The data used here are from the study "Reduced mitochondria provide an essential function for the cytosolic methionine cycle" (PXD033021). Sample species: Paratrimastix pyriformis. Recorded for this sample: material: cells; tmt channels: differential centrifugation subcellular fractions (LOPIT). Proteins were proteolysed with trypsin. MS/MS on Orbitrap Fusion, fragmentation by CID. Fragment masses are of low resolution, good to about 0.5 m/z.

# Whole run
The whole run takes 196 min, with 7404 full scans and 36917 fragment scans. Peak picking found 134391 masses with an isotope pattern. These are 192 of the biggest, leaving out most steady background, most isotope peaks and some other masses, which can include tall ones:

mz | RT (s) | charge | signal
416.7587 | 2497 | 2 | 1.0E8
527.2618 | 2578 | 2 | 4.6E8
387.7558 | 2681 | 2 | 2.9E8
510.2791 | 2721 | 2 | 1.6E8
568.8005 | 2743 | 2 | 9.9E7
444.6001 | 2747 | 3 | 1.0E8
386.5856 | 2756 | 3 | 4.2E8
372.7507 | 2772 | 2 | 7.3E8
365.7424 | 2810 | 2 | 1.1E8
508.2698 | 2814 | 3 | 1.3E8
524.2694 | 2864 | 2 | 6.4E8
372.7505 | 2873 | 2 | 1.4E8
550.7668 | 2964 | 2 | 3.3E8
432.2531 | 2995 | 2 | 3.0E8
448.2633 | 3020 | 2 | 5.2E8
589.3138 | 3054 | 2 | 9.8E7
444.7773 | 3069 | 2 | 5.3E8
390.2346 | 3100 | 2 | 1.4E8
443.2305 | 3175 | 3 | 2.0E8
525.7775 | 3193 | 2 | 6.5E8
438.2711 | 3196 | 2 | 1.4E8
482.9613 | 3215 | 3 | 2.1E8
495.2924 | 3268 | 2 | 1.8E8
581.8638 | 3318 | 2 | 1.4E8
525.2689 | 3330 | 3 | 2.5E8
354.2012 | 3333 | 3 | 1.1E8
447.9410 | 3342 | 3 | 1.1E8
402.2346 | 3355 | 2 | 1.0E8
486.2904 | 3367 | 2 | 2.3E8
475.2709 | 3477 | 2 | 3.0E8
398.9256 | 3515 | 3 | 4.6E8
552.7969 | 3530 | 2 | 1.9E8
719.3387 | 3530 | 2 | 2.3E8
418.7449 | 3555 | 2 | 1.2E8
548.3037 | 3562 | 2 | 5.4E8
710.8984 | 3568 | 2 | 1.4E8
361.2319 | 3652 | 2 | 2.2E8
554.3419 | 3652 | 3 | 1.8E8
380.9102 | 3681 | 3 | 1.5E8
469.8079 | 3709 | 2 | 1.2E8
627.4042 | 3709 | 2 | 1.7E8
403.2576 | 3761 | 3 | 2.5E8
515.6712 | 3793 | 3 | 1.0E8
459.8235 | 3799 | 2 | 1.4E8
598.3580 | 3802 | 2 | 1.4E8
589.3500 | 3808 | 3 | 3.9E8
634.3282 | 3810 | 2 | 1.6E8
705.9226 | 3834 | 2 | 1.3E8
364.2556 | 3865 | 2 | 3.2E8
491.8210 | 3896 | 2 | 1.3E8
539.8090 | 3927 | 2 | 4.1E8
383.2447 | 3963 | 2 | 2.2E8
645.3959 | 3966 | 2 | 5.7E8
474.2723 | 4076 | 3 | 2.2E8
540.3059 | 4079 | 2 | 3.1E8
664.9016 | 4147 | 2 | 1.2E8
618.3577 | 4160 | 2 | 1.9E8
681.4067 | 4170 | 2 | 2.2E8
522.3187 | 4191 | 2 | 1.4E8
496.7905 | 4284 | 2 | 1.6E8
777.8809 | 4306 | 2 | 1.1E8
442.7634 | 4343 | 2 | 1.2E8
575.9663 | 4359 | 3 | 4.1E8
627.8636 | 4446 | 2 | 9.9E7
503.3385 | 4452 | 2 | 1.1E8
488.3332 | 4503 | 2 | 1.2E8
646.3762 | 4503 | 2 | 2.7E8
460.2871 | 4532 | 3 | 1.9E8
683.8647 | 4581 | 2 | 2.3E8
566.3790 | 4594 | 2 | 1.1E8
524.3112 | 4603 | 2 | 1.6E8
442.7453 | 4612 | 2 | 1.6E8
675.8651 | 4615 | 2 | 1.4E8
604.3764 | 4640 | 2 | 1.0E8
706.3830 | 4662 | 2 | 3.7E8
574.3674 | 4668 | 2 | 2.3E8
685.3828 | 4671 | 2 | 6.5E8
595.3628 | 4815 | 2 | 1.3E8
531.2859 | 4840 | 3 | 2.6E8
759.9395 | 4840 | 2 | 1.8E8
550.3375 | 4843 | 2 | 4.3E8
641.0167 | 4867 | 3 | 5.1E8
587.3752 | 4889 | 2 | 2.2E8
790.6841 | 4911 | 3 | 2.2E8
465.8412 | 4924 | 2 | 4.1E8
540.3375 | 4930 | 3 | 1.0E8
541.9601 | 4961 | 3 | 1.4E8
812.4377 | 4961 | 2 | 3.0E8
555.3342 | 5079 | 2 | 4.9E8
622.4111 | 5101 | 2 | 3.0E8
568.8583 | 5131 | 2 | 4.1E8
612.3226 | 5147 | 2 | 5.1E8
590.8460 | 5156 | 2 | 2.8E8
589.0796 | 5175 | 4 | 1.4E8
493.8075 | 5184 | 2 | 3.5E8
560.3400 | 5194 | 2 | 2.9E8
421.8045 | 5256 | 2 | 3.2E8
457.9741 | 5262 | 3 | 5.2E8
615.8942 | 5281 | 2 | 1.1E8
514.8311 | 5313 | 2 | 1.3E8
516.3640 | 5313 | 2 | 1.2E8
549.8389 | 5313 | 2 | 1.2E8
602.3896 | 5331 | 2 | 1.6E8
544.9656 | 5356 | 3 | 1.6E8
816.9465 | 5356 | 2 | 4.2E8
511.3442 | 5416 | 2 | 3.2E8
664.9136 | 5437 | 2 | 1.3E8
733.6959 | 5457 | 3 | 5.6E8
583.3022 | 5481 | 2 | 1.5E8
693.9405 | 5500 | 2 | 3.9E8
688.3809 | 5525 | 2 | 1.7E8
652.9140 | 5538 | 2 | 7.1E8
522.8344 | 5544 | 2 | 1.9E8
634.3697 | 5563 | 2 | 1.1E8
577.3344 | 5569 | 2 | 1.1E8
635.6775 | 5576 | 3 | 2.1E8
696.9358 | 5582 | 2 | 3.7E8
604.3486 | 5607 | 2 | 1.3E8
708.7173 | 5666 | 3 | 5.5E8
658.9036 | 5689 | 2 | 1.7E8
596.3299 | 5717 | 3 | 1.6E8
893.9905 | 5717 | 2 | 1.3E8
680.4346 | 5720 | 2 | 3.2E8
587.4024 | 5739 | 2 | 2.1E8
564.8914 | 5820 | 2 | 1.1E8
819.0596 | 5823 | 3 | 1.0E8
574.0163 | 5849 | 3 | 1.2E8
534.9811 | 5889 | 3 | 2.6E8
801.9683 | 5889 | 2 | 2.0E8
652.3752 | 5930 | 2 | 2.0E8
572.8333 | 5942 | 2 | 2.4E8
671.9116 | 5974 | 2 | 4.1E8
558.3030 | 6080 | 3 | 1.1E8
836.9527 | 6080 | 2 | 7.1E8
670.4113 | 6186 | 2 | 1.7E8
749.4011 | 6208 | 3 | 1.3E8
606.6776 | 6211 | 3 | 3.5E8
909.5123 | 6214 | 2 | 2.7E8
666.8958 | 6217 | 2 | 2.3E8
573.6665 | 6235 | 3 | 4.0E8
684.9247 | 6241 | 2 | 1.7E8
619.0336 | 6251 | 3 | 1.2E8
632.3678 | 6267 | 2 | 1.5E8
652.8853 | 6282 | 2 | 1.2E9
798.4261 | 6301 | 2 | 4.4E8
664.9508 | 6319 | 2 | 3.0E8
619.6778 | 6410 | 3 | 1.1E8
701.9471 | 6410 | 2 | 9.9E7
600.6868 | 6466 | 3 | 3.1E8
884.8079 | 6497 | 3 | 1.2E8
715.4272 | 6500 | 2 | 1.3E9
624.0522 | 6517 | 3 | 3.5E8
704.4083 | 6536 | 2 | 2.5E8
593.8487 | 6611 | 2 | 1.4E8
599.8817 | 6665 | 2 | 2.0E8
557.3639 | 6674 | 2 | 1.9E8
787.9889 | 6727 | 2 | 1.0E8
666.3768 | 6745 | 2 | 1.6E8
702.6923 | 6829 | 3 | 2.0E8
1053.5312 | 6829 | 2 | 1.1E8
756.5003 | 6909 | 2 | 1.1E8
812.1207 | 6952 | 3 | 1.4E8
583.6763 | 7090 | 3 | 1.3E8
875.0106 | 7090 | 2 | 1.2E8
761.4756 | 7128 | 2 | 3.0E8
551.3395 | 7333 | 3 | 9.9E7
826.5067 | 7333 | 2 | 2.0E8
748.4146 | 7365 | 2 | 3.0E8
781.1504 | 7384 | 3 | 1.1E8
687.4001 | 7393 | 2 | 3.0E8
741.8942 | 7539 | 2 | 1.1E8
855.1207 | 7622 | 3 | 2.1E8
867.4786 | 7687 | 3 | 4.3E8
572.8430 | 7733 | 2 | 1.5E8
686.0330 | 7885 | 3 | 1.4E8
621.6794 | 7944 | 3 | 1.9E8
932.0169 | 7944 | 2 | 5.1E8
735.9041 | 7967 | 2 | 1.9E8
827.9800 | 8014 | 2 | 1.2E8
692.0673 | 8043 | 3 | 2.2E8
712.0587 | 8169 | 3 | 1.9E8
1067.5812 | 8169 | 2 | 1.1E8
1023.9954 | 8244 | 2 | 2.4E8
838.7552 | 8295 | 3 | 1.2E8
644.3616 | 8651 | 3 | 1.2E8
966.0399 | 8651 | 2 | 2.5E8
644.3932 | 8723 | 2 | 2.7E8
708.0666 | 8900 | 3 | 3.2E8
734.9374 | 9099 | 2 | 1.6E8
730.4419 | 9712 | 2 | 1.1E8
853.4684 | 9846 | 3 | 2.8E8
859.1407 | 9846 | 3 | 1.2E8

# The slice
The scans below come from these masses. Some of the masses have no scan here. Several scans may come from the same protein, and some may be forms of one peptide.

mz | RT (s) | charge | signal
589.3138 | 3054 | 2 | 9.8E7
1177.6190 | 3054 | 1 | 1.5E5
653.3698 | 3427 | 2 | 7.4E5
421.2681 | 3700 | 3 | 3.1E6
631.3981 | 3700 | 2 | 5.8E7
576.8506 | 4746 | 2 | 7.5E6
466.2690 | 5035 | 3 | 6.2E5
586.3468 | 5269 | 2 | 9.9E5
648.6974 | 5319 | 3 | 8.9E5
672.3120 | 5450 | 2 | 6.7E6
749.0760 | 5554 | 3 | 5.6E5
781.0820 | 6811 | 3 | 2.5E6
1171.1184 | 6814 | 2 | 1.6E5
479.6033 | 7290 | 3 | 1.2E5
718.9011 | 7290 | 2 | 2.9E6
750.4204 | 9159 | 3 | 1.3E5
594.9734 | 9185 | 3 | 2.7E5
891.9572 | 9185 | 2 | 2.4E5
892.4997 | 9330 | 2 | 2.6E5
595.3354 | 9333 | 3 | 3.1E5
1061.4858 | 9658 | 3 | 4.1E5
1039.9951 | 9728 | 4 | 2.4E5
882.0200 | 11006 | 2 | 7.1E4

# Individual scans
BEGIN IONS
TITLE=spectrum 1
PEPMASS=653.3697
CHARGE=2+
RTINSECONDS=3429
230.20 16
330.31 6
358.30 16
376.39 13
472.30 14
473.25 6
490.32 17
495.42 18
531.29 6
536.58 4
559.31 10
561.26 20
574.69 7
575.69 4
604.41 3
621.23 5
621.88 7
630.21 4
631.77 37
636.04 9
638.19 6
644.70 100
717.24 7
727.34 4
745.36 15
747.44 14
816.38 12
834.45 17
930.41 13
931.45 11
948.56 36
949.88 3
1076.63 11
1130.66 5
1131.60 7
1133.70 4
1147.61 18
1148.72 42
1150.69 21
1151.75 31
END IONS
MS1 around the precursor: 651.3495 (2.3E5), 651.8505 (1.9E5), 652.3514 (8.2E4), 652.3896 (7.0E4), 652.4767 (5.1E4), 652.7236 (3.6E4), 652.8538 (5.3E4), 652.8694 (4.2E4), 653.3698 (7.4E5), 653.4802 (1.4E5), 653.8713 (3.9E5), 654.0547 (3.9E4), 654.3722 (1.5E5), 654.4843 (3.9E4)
Candidate peptides:
  [+229.1629]-QNSWANK[+229.1629] (0.99)
Peak annotations:
644.70	parent-H2O++
948.56	y6
561.26	y3
490.32	y2
834.45	y5
358.30	b1 or y1-H2O
745.36	b4
472.30	b2
747.44	y4
376.39	y1
930.41	b6
816.38	b5
559.31	b3
330.31	a1
531.29	a3
727.34	b4-H2O

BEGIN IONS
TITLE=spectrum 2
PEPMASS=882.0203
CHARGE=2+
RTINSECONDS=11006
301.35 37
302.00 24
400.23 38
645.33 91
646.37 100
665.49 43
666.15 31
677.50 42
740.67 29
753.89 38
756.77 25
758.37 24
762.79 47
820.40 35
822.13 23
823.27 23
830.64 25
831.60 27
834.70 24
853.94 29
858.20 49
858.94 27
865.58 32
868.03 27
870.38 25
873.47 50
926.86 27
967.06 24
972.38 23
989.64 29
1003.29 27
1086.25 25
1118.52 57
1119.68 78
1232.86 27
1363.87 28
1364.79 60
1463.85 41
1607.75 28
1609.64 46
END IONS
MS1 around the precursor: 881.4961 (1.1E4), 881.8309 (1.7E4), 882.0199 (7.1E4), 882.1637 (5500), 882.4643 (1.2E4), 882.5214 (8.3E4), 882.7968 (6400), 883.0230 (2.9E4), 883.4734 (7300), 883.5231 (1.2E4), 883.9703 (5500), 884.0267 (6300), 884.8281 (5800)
Candidate peptides: unidentified

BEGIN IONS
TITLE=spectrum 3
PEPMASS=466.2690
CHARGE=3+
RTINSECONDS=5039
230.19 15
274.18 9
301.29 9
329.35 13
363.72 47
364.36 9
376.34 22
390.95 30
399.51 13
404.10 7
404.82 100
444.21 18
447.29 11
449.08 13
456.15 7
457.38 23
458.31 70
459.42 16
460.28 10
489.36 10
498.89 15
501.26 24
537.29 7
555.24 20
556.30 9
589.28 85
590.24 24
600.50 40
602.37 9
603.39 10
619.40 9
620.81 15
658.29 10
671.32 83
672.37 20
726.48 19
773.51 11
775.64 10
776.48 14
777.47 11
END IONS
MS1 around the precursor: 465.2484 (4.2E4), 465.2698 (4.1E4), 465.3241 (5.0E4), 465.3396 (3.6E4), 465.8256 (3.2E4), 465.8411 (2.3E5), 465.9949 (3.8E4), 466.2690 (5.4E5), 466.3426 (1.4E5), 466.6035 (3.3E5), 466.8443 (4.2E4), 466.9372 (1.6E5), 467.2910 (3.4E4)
Candidate peptides:
  [+229.1629]-DGVVAHMGLLR (0.99)
Peak annotations:
404.82	b6++
589.28	y5
671.32	b5
458.31	y4
363.72	y6++
600.50	b4
501.26	b3
590.24	y5 13C
672.37	b5 13C
555.24	b9++
726.48	y6
459.42	y4 13C
449.08	y8++
399.51	y7++

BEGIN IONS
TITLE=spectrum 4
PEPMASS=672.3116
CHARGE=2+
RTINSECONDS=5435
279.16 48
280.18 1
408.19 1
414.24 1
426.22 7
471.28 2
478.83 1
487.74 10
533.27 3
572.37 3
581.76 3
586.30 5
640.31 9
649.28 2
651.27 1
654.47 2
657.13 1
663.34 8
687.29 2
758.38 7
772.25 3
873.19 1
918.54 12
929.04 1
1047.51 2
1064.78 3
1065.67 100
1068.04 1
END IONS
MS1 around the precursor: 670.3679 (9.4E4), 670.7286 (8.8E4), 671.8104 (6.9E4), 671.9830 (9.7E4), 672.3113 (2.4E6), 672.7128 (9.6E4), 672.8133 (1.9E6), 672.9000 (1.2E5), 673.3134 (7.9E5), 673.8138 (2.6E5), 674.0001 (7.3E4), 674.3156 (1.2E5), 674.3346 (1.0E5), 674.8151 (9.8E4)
Candidate peptides:
  [+229.1629]-GLATDAC[+57.0215]M[+15.9949]PY (0.99)
Peak annotations:
1065.67	b8
279.16	y2
918.54	b7
663.34	parent-H2O++
426.22	y3
758.38	b6
586.30	y4
572.37	b4
772.25	y6
471.28	b3
1047.51	b8-H2O

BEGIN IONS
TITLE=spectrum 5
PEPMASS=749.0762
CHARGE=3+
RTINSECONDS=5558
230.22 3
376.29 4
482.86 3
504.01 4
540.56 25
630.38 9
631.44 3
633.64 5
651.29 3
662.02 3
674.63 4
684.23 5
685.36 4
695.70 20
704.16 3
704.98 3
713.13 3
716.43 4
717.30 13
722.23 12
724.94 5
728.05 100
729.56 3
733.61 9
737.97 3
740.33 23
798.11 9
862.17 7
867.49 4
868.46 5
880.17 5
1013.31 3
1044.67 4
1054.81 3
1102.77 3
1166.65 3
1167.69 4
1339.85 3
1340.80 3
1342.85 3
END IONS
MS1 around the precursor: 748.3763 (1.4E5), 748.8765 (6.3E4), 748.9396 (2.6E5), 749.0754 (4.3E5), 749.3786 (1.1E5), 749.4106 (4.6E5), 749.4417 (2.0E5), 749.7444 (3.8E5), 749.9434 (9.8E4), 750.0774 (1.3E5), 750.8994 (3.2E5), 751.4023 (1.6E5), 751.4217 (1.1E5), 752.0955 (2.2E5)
Candidate peptides:
  [+229.1629]-TK[+229.1629]FEDWTVEQM[+15.9949]K[+229.1629] (0.99)
Peak annotations:
540.56	b5++
733.61	b8++
798.11	b9++
862.17	b10++
376.29	y1
1166.65	y7
651.29	y3

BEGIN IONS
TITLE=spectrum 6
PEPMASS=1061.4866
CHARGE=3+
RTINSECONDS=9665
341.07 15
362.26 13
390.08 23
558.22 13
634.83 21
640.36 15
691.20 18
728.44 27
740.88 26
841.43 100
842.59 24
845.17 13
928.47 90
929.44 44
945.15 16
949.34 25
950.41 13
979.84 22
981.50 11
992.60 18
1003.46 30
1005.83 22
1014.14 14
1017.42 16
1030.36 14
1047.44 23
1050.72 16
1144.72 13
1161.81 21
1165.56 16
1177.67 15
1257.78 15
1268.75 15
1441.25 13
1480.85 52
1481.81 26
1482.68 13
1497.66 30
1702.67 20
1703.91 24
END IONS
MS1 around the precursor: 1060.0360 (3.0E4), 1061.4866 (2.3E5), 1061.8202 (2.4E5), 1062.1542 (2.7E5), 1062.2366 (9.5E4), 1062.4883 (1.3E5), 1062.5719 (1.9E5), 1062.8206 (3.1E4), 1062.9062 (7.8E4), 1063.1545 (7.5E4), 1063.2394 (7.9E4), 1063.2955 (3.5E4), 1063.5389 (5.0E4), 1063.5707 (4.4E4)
Candidate peptides:
  [+229.1629]-C[+57.0215]PAGLLSPQDLVSC[+57.0215]DYLDSGC[+57.0215]NGGNLGN (0.90)
Peak annotations:
841.43	b6
928.47	b7
1480.85	b12
929.44	b7 13C
1497.66	b26++
1003.46	b16++
728.44	b5
1481.81	b12 13C
740.88	b12++
949.34	y10
842.59	b6 13C
390.08	b1
1047.44	y11-NH3
634.83	b10++
1702.67	y16
1177.67	y12
1268.75	b10
558.22	b3
950.41	y10 13C
362.26	a1
845.17	y9-NH3

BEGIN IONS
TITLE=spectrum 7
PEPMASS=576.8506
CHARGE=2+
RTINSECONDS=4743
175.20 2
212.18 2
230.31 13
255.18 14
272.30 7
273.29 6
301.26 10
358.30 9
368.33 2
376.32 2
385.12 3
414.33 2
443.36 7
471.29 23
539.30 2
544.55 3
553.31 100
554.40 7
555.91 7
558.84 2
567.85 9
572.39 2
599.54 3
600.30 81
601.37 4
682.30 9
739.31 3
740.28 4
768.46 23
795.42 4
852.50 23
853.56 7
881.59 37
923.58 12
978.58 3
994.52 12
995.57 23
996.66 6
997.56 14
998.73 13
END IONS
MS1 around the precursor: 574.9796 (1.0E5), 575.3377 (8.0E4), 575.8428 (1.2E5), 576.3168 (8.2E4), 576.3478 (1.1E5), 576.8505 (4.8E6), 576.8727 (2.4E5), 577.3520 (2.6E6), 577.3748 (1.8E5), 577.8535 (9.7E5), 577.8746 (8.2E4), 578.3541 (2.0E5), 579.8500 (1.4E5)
Candidate peptides:
  [+229.1629]-AGIEPALPR (0.99)
Peak annotations:
553.31	y5
600.30	b4
881.59	b7
471.29	b3
768.46	b6
852.50	y8
255.18	y2-NH3
301.26	b1
682.30	y6
567.85	parent-H2O++
358.30	b2
554.40	y5 13C
443.36	a3
272.30	y2
601.37	b4 13C
795.42	y7
385.12	y3
978.58	b8
175.20	y1
368.33	y3-NH3

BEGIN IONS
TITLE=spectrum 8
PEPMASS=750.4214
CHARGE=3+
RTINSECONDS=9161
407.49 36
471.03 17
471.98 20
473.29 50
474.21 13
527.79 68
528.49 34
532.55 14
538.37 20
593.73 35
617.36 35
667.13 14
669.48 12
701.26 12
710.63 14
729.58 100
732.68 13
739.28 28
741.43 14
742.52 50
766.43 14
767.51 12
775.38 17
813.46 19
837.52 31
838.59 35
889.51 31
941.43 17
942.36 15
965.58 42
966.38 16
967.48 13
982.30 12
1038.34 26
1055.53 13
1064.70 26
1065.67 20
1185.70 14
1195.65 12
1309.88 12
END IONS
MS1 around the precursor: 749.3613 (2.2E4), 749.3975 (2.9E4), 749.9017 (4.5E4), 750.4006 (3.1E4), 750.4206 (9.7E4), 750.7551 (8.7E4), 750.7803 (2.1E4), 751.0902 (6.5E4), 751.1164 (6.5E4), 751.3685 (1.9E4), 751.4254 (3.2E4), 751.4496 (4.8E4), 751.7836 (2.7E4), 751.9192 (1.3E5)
Candidate peptides:
  [+229.1629]-GLGC[+57.0215]PVQLMVQAVELHLR (0.99)
Peak annotations:
527.79	b8++
742.52	b12++
965.58	y8
407.49	b6++
593.73	b9++
617.36	b4
837.52	y7
1038.34	b17++
1064.70	y9
1065.67	y9 13C
538.37	y4
813.46	b6
941.43	b7
966.38	y8 13C
1185.70	b9
766.43	y6
1195.65	y10
982.30	y17++

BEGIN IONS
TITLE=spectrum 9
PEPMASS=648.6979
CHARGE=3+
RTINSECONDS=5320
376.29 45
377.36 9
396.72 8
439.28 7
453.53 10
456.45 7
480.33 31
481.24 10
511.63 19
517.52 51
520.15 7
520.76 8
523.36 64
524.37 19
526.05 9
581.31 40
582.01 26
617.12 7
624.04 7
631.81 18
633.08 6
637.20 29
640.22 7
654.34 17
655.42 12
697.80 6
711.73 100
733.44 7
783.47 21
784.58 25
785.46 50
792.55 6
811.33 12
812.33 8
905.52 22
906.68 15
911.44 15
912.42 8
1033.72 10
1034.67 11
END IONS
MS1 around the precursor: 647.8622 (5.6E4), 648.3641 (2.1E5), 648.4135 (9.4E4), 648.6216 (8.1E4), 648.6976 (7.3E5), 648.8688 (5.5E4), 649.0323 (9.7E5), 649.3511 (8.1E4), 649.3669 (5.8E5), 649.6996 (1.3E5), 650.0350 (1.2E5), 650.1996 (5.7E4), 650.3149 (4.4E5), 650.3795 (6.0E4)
Candidate peptides:
  [+229.1629]-HIPASGIQQEMFK[+229.1629] (0.99)
Peak annotations:
711.73	b11++
523.36	y2
517.52	b8++
376.29	y1
581.31	b9++
480.33	b2
905.52	b7
783.47	y4
524.37	y2 13C
654.34	y3
911.44	y5
906.68	b7 13C
481.24	b2 13C
453.53	b7++
1033.72	b8
377.36	y1 13C
912.42	y5 13C
396.72	b6++
520.76	y6++
456.45	y5++
792.55	b6

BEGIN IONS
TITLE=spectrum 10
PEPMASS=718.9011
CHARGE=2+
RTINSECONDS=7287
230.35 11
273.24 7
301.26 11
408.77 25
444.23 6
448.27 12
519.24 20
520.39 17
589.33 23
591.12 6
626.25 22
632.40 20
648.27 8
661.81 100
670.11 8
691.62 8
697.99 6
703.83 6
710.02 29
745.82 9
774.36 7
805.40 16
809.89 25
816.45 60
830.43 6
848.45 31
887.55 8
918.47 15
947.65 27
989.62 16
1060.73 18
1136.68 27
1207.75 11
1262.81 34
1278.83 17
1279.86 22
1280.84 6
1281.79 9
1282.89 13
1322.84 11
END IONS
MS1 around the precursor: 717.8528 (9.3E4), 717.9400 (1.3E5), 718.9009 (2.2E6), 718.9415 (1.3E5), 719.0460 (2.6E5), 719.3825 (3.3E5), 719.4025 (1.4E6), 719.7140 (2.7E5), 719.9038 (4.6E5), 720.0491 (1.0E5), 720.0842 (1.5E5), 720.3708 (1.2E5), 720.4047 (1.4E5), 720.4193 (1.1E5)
Candidate peptides:
  [+229.1629]-AFALSEVLSDR (0.99)
Peak annotations:
1262.81	b10
848.45	b6
710.02	parent-H2O++
1136.68	y10
947.65	b7
589.33	y5
519.24	b3
632.40	b4
1060.73	b8
989.62	y9
805.40	y7
918.47	y8
448.27	b2
301.26	b1
273.24	a1
830.43	b6-H2O

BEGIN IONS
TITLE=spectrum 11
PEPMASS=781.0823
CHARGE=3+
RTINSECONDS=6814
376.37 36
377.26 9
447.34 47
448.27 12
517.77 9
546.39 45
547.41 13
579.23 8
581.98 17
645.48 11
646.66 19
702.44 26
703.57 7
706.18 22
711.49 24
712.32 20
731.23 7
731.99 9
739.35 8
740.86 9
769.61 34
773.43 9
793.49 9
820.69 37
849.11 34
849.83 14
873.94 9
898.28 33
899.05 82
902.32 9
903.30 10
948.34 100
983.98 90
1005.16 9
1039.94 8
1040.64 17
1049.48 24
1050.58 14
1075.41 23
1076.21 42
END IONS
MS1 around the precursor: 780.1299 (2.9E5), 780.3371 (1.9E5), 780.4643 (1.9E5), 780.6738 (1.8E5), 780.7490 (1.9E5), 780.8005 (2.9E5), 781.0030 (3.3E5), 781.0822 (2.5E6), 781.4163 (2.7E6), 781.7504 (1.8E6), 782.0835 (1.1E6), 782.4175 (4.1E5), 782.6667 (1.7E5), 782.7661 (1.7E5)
Candidate peptides:
  [+229.1629]-GLATDAC[+57.0215]MPYTSAAGVVAK[+229.1629] (0.90)
Peak annotations:
948.34	b17++
983.98	b18++
447.34	y2
546.39	y3
820.69	b14++
376.37	y1
849.11	b15++
898.28	b16++
702.44	y5
1049.48	b8
706.18	b11++
1050.58	b8 13C
547.41	y3 13C
448.27	y2 13C
645.48	y4
377.26	y1 13C
773.43	y6
703.57	y5 13C

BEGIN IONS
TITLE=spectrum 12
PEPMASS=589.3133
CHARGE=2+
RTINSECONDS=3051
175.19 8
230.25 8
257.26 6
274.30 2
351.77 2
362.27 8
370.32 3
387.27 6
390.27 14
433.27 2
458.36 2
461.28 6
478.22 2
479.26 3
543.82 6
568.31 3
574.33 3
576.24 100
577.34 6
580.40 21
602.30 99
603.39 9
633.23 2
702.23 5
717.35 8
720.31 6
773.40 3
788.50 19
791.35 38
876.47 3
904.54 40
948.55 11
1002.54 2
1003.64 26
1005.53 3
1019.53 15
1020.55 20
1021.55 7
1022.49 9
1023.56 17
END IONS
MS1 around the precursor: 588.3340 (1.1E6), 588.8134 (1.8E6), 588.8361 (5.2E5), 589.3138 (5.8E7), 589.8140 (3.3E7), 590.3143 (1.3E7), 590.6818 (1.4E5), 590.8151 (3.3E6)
Candidate peptides:
  [+229.1629]-C[+57.0215]ADGSAIVR (0.99)
Peak annotations:
576.24	b3
602.30	y6
904.54	b7
791.35	b6
1003.64	b8
580.40	parent-H2O++
788.50	y8
390.27	b1
603.39	y6 13C
175.19	y1
717.35	y7
362.27	a1
720.31	b5
577.34	b3 13C
461.28	b2
387.27	y3
257.26	y2-NH3
702.23	b5-H2O
876.47	a7
773.40	b6-H2O
370.32	y3-NH3
633.23	b4
433.27	a2
274.30	y2
458.36	y4

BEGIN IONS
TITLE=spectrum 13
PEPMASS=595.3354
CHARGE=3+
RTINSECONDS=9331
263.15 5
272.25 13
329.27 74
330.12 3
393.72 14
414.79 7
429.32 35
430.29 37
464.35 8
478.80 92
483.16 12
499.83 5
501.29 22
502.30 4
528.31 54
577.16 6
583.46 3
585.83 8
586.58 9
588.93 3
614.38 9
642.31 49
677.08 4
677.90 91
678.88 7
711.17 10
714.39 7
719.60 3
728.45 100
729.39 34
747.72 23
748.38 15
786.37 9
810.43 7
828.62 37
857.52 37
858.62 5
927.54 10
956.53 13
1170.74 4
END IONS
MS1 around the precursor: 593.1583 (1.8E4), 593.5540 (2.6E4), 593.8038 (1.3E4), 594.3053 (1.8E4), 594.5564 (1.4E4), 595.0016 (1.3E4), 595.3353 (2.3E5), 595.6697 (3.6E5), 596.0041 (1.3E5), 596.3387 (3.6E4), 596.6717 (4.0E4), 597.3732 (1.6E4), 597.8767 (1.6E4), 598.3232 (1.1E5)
Candidate peptides:
  [+229.1629]-LADWAAVVDLATGPR (0.99)
Peak annotations:
728.45	b12++
478.80	b7++
677.90	b11++
329.27	y3
528.31	b8++
642.31	b10++
430.29	y4
857.52	b6
828.62	y8
429.32	b6++
501.29	y5
748.38	b13-H2O++ or b13-NH3++
393.72	b5++
956.53	b7
272.25	y2
927.54	y9
786.37	b5
614.38	y6
585.83	b9++
464.35	y9++
810.43	y8-H2O
414.79	y8++
499.83	y10++
858.62	b6 13C
1170.74	b9
502.30	y5 13C
677.08	y13-H2O++
719.60	b12-H2O++

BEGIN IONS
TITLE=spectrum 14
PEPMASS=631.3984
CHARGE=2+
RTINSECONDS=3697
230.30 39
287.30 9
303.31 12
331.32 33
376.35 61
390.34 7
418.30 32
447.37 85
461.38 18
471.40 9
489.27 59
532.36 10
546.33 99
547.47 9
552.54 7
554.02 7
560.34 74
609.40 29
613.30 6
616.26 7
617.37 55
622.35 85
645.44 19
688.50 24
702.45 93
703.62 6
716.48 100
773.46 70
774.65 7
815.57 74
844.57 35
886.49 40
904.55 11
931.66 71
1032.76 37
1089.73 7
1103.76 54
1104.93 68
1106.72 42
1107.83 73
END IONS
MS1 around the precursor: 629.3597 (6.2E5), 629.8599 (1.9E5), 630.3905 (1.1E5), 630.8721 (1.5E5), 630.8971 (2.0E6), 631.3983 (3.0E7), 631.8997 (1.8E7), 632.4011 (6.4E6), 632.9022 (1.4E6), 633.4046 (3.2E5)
Against scan 11, the neutral mass is about 1079.44 Da lighter. Shared peaks include scan 11's y1, y2, y3, y4, y5 and y6.
Candidate peptides:
  [+229.1629]-TSAAGVVAK[+229.1629] (0.99)
Peak annotations:
716.48	b6
546.33	y3
702.45	y5
622.35	parent-H2O++
447.37	y2
560.34	b4
815.57	b7
931.66	y8
773.46	y6
376.35	y1
489.27	b3
617.37	b5
886.49	b8
844.57	y7
331.32	b1
418.30	b2
688.50	a6
645.44	y4
461.38	a3
303.31	a1
532.36	a4
471.40	b3-H2O
547.47	y3 13C
390.34	a2
774.65	y6 13C
703.62	y5 13C

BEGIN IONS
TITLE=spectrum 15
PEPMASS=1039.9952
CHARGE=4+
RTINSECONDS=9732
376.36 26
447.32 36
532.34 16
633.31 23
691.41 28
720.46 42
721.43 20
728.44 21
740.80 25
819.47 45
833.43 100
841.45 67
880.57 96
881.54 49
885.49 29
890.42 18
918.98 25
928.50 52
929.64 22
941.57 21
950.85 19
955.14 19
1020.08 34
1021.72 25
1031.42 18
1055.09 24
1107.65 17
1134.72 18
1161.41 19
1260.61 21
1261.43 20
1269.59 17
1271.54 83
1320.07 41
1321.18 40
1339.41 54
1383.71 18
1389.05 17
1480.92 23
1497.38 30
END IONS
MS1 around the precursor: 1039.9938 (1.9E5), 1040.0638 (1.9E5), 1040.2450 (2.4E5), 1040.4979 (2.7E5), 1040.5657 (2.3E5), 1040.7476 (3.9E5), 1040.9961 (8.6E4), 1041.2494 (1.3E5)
Against scan 6, this peptide measures about 974.51 Da heavier. The peaks in common include scan 6's b5, b6, b7, b12 and b26++.
Candidate peptides:
  [+229.1629]-C[+57.0215]PAGLLSPQDLVSC[+57.0215]DYLDSGC[+57.0215]NGGNLGNSWSWAK[+229.1629] (0.90)
Peak annotations:
841.45	b6
1339.41	y22++
928.50	b7
720.46	y4
447.32	y2
1020.08	y17++
1497.38	b26++
691.41	b11++
376.36	y1
918.98	y15++
633.31	y3
1480.92	b12
929.64	b7 13C
728.44	b5
1260.61	b21-H2O++ or y9-NH3
721.43	y4 13C
1161.41	b19++
1383.71	b24++
890.42	y14++
1389.05	y23++
1269.59	b21++
1107.65	y7

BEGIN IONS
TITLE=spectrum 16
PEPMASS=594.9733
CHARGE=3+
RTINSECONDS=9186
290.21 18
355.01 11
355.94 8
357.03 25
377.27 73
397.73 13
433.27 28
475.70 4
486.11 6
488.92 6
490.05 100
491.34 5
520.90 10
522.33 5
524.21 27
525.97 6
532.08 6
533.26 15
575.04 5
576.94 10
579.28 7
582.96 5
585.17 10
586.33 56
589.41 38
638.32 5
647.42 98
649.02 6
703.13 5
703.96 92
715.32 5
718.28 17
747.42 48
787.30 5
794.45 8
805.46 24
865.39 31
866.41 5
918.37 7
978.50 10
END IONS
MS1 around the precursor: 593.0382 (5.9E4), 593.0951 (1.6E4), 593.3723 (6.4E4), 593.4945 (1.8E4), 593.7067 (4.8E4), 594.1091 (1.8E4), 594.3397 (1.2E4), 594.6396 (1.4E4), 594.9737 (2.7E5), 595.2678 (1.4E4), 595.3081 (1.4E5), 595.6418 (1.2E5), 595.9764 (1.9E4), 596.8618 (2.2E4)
Relative to scan 10, the neutral mass is about 346.11 Da heavier. The peaks in common include scan 10's y5, y7 and y8. Shifted by that mass: scan 10's b2 to 794.45 (b4 here), b3 to 865.39 (b5 here), b4 to 978.50 (b6 here).
Candidate peptides:
  [+229.1629]-C[+57.0215]WAFALSEVLSDR (0.99)
Peak annotations:
490.05	b6++
647.42	b3 or b9++
703.96	b10++
377.27	y3
747.42	b11++
589.41	y5
865.39	b5
433.27	b5++
524.21	b7-H2O++
805.46	y7
290.21	y2
718.28	y6
533.26	b7++
397.73	b4++
978.50	b6
794.45	b4
918.37	y8
866.41	b5 13C

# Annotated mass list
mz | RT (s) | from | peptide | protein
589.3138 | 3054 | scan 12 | [+229.1629]-C[+57.0215]ADGSAIVR | Gut-specific cysteine proteinase (A0ABQ8UFJ1)
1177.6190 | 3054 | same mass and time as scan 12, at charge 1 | [+229.1629]-C[+57.0215]ADGSAIVR | Gut-specific cysteine proteinase (A0ABQ8UFJ1)
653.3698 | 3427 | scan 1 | [+229.1629]-QNSWANK[+229.1629] | Gut-specific cysteine proteinase (A0ABQ8UFJ1)
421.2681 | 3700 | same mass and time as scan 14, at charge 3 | [+229.1629]-TSAAGVVAK[+229.1629] | Gut-specific cysteine proteinase (A0ABQ8UFJ1)
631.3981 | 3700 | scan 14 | [+229.1629]-TSAAGVVAK[+229.1629] | Gut-specific cysteine proteinase (A0ABQ8UFJ1)
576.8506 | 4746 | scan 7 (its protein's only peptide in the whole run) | [+229.1629]-AGIEPALPR | Uncharacterized protein (A0ABQ8UCP0) (rests on one peptide)
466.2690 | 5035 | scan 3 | [+229.1629]-DGVVAHMGLLR | E3 ubiquitin-protein ligase HECTD1 (A0ABQ8UJN2)
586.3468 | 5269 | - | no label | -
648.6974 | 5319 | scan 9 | [+229.1629]-HIPASGIQQEMFK[+229.1629] | Gut-specific cysteine proteinase (A0ABQ8UFJ1)
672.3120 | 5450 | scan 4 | [+229.1629]-GLATDAC[+57.0215]M[+15.9949]PY | Gut-specific cysteine proteinase (A0ABQ8UFJ1)
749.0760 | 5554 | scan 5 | [+229.1629]-TK[+229.1629]FEDWTVEQM[+15.9949]K[+229.1629] | Gut-specific cysteine proteinase (A0ABQ8UFJ1)
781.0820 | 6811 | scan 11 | [+229.1629]-GLATDAC[+57.0215]MPYTSAAGVVAK[+229.1629] | Gut-specific cysteine proteinase (A0ABQ8UFJ1)
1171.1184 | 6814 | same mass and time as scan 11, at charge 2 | [+229.1629]-GLATDAC[+57.0215]MPYTSAAGVVAK[+229.1629] | Gut-specific cysteine proteinase (A0ABQ8UFJ1)
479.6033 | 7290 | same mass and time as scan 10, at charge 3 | [+229.1629]-AFALSEVLSDR | Gut-specific cysteine proteinase (A0ABQ8UFJ1)
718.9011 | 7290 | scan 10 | [+229.1629]-AFALSEVLSDR | Gut-specific cysteine proteinase (A0ABQ8UFJ1)
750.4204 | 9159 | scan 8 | [+229.1629]-GLGC[+57.0215]PVQLMVQAVELHLR | a variant or close relative of E3 ubiquitin-protein ligase HECTD1 (A0ABQ8UJN2)
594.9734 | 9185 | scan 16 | [+229.1629]-C[+57.0215]WAFALSEVLSDR | Gut-specific cysteine proteinase (A0ABQ8UFJ1)
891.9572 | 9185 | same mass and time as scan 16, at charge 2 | [+229.1629]-C[+57.0215]WAFALSEVLSDR | Gut-specific cysteine proteinase (A0ABQ8UFJ1)
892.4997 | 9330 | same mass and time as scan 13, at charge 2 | [+229.1629]-LADWAAVVDLATGPR | F-box domain-containing protein (A0ABQ8UIJ1)
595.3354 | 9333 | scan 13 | [+229.1629]-LADWAAVVDLATGPR | F-box domain-containing protein (A0ABQ8UIJ1)
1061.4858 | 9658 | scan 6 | [+229.1629]-C[+57.0215]PAGLLSPQDLVSC[+57.0215]DYLDSGC[+57.0215]NGGNLGN | Gut-specific cysteine proteinase (A0ABQ8UFJ1)
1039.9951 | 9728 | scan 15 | [+229.1629]-C[+57.0215]PAGLLSPQDLVSC[+57.0215]DYLDSGC[+57.0215]NGGNLGNSWSWAK[+229.1629] | Gut-specific cysteine proteinase (A0ABQ8UFJ1)
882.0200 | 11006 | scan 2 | no label | -

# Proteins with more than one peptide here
- Scans 1, 4, 5, 6, 9, 10, 11, 12, 14, 15 and 16: 11 peptides of Gut-specific cysteine proteinase (PAPYR_6315, A0ABQ8UFJ1). These scans cover residues 40-51, 99-111, 117-150, 153-171, 176-184, 192-204 and 256-262 of its 291 residues.
- Scans 3 and 8: 2 peptides of E3 ubiquitin-protein ligase HECTD1 (PAPYR_4478, A0ABQ8UJN2) or of its close relatives.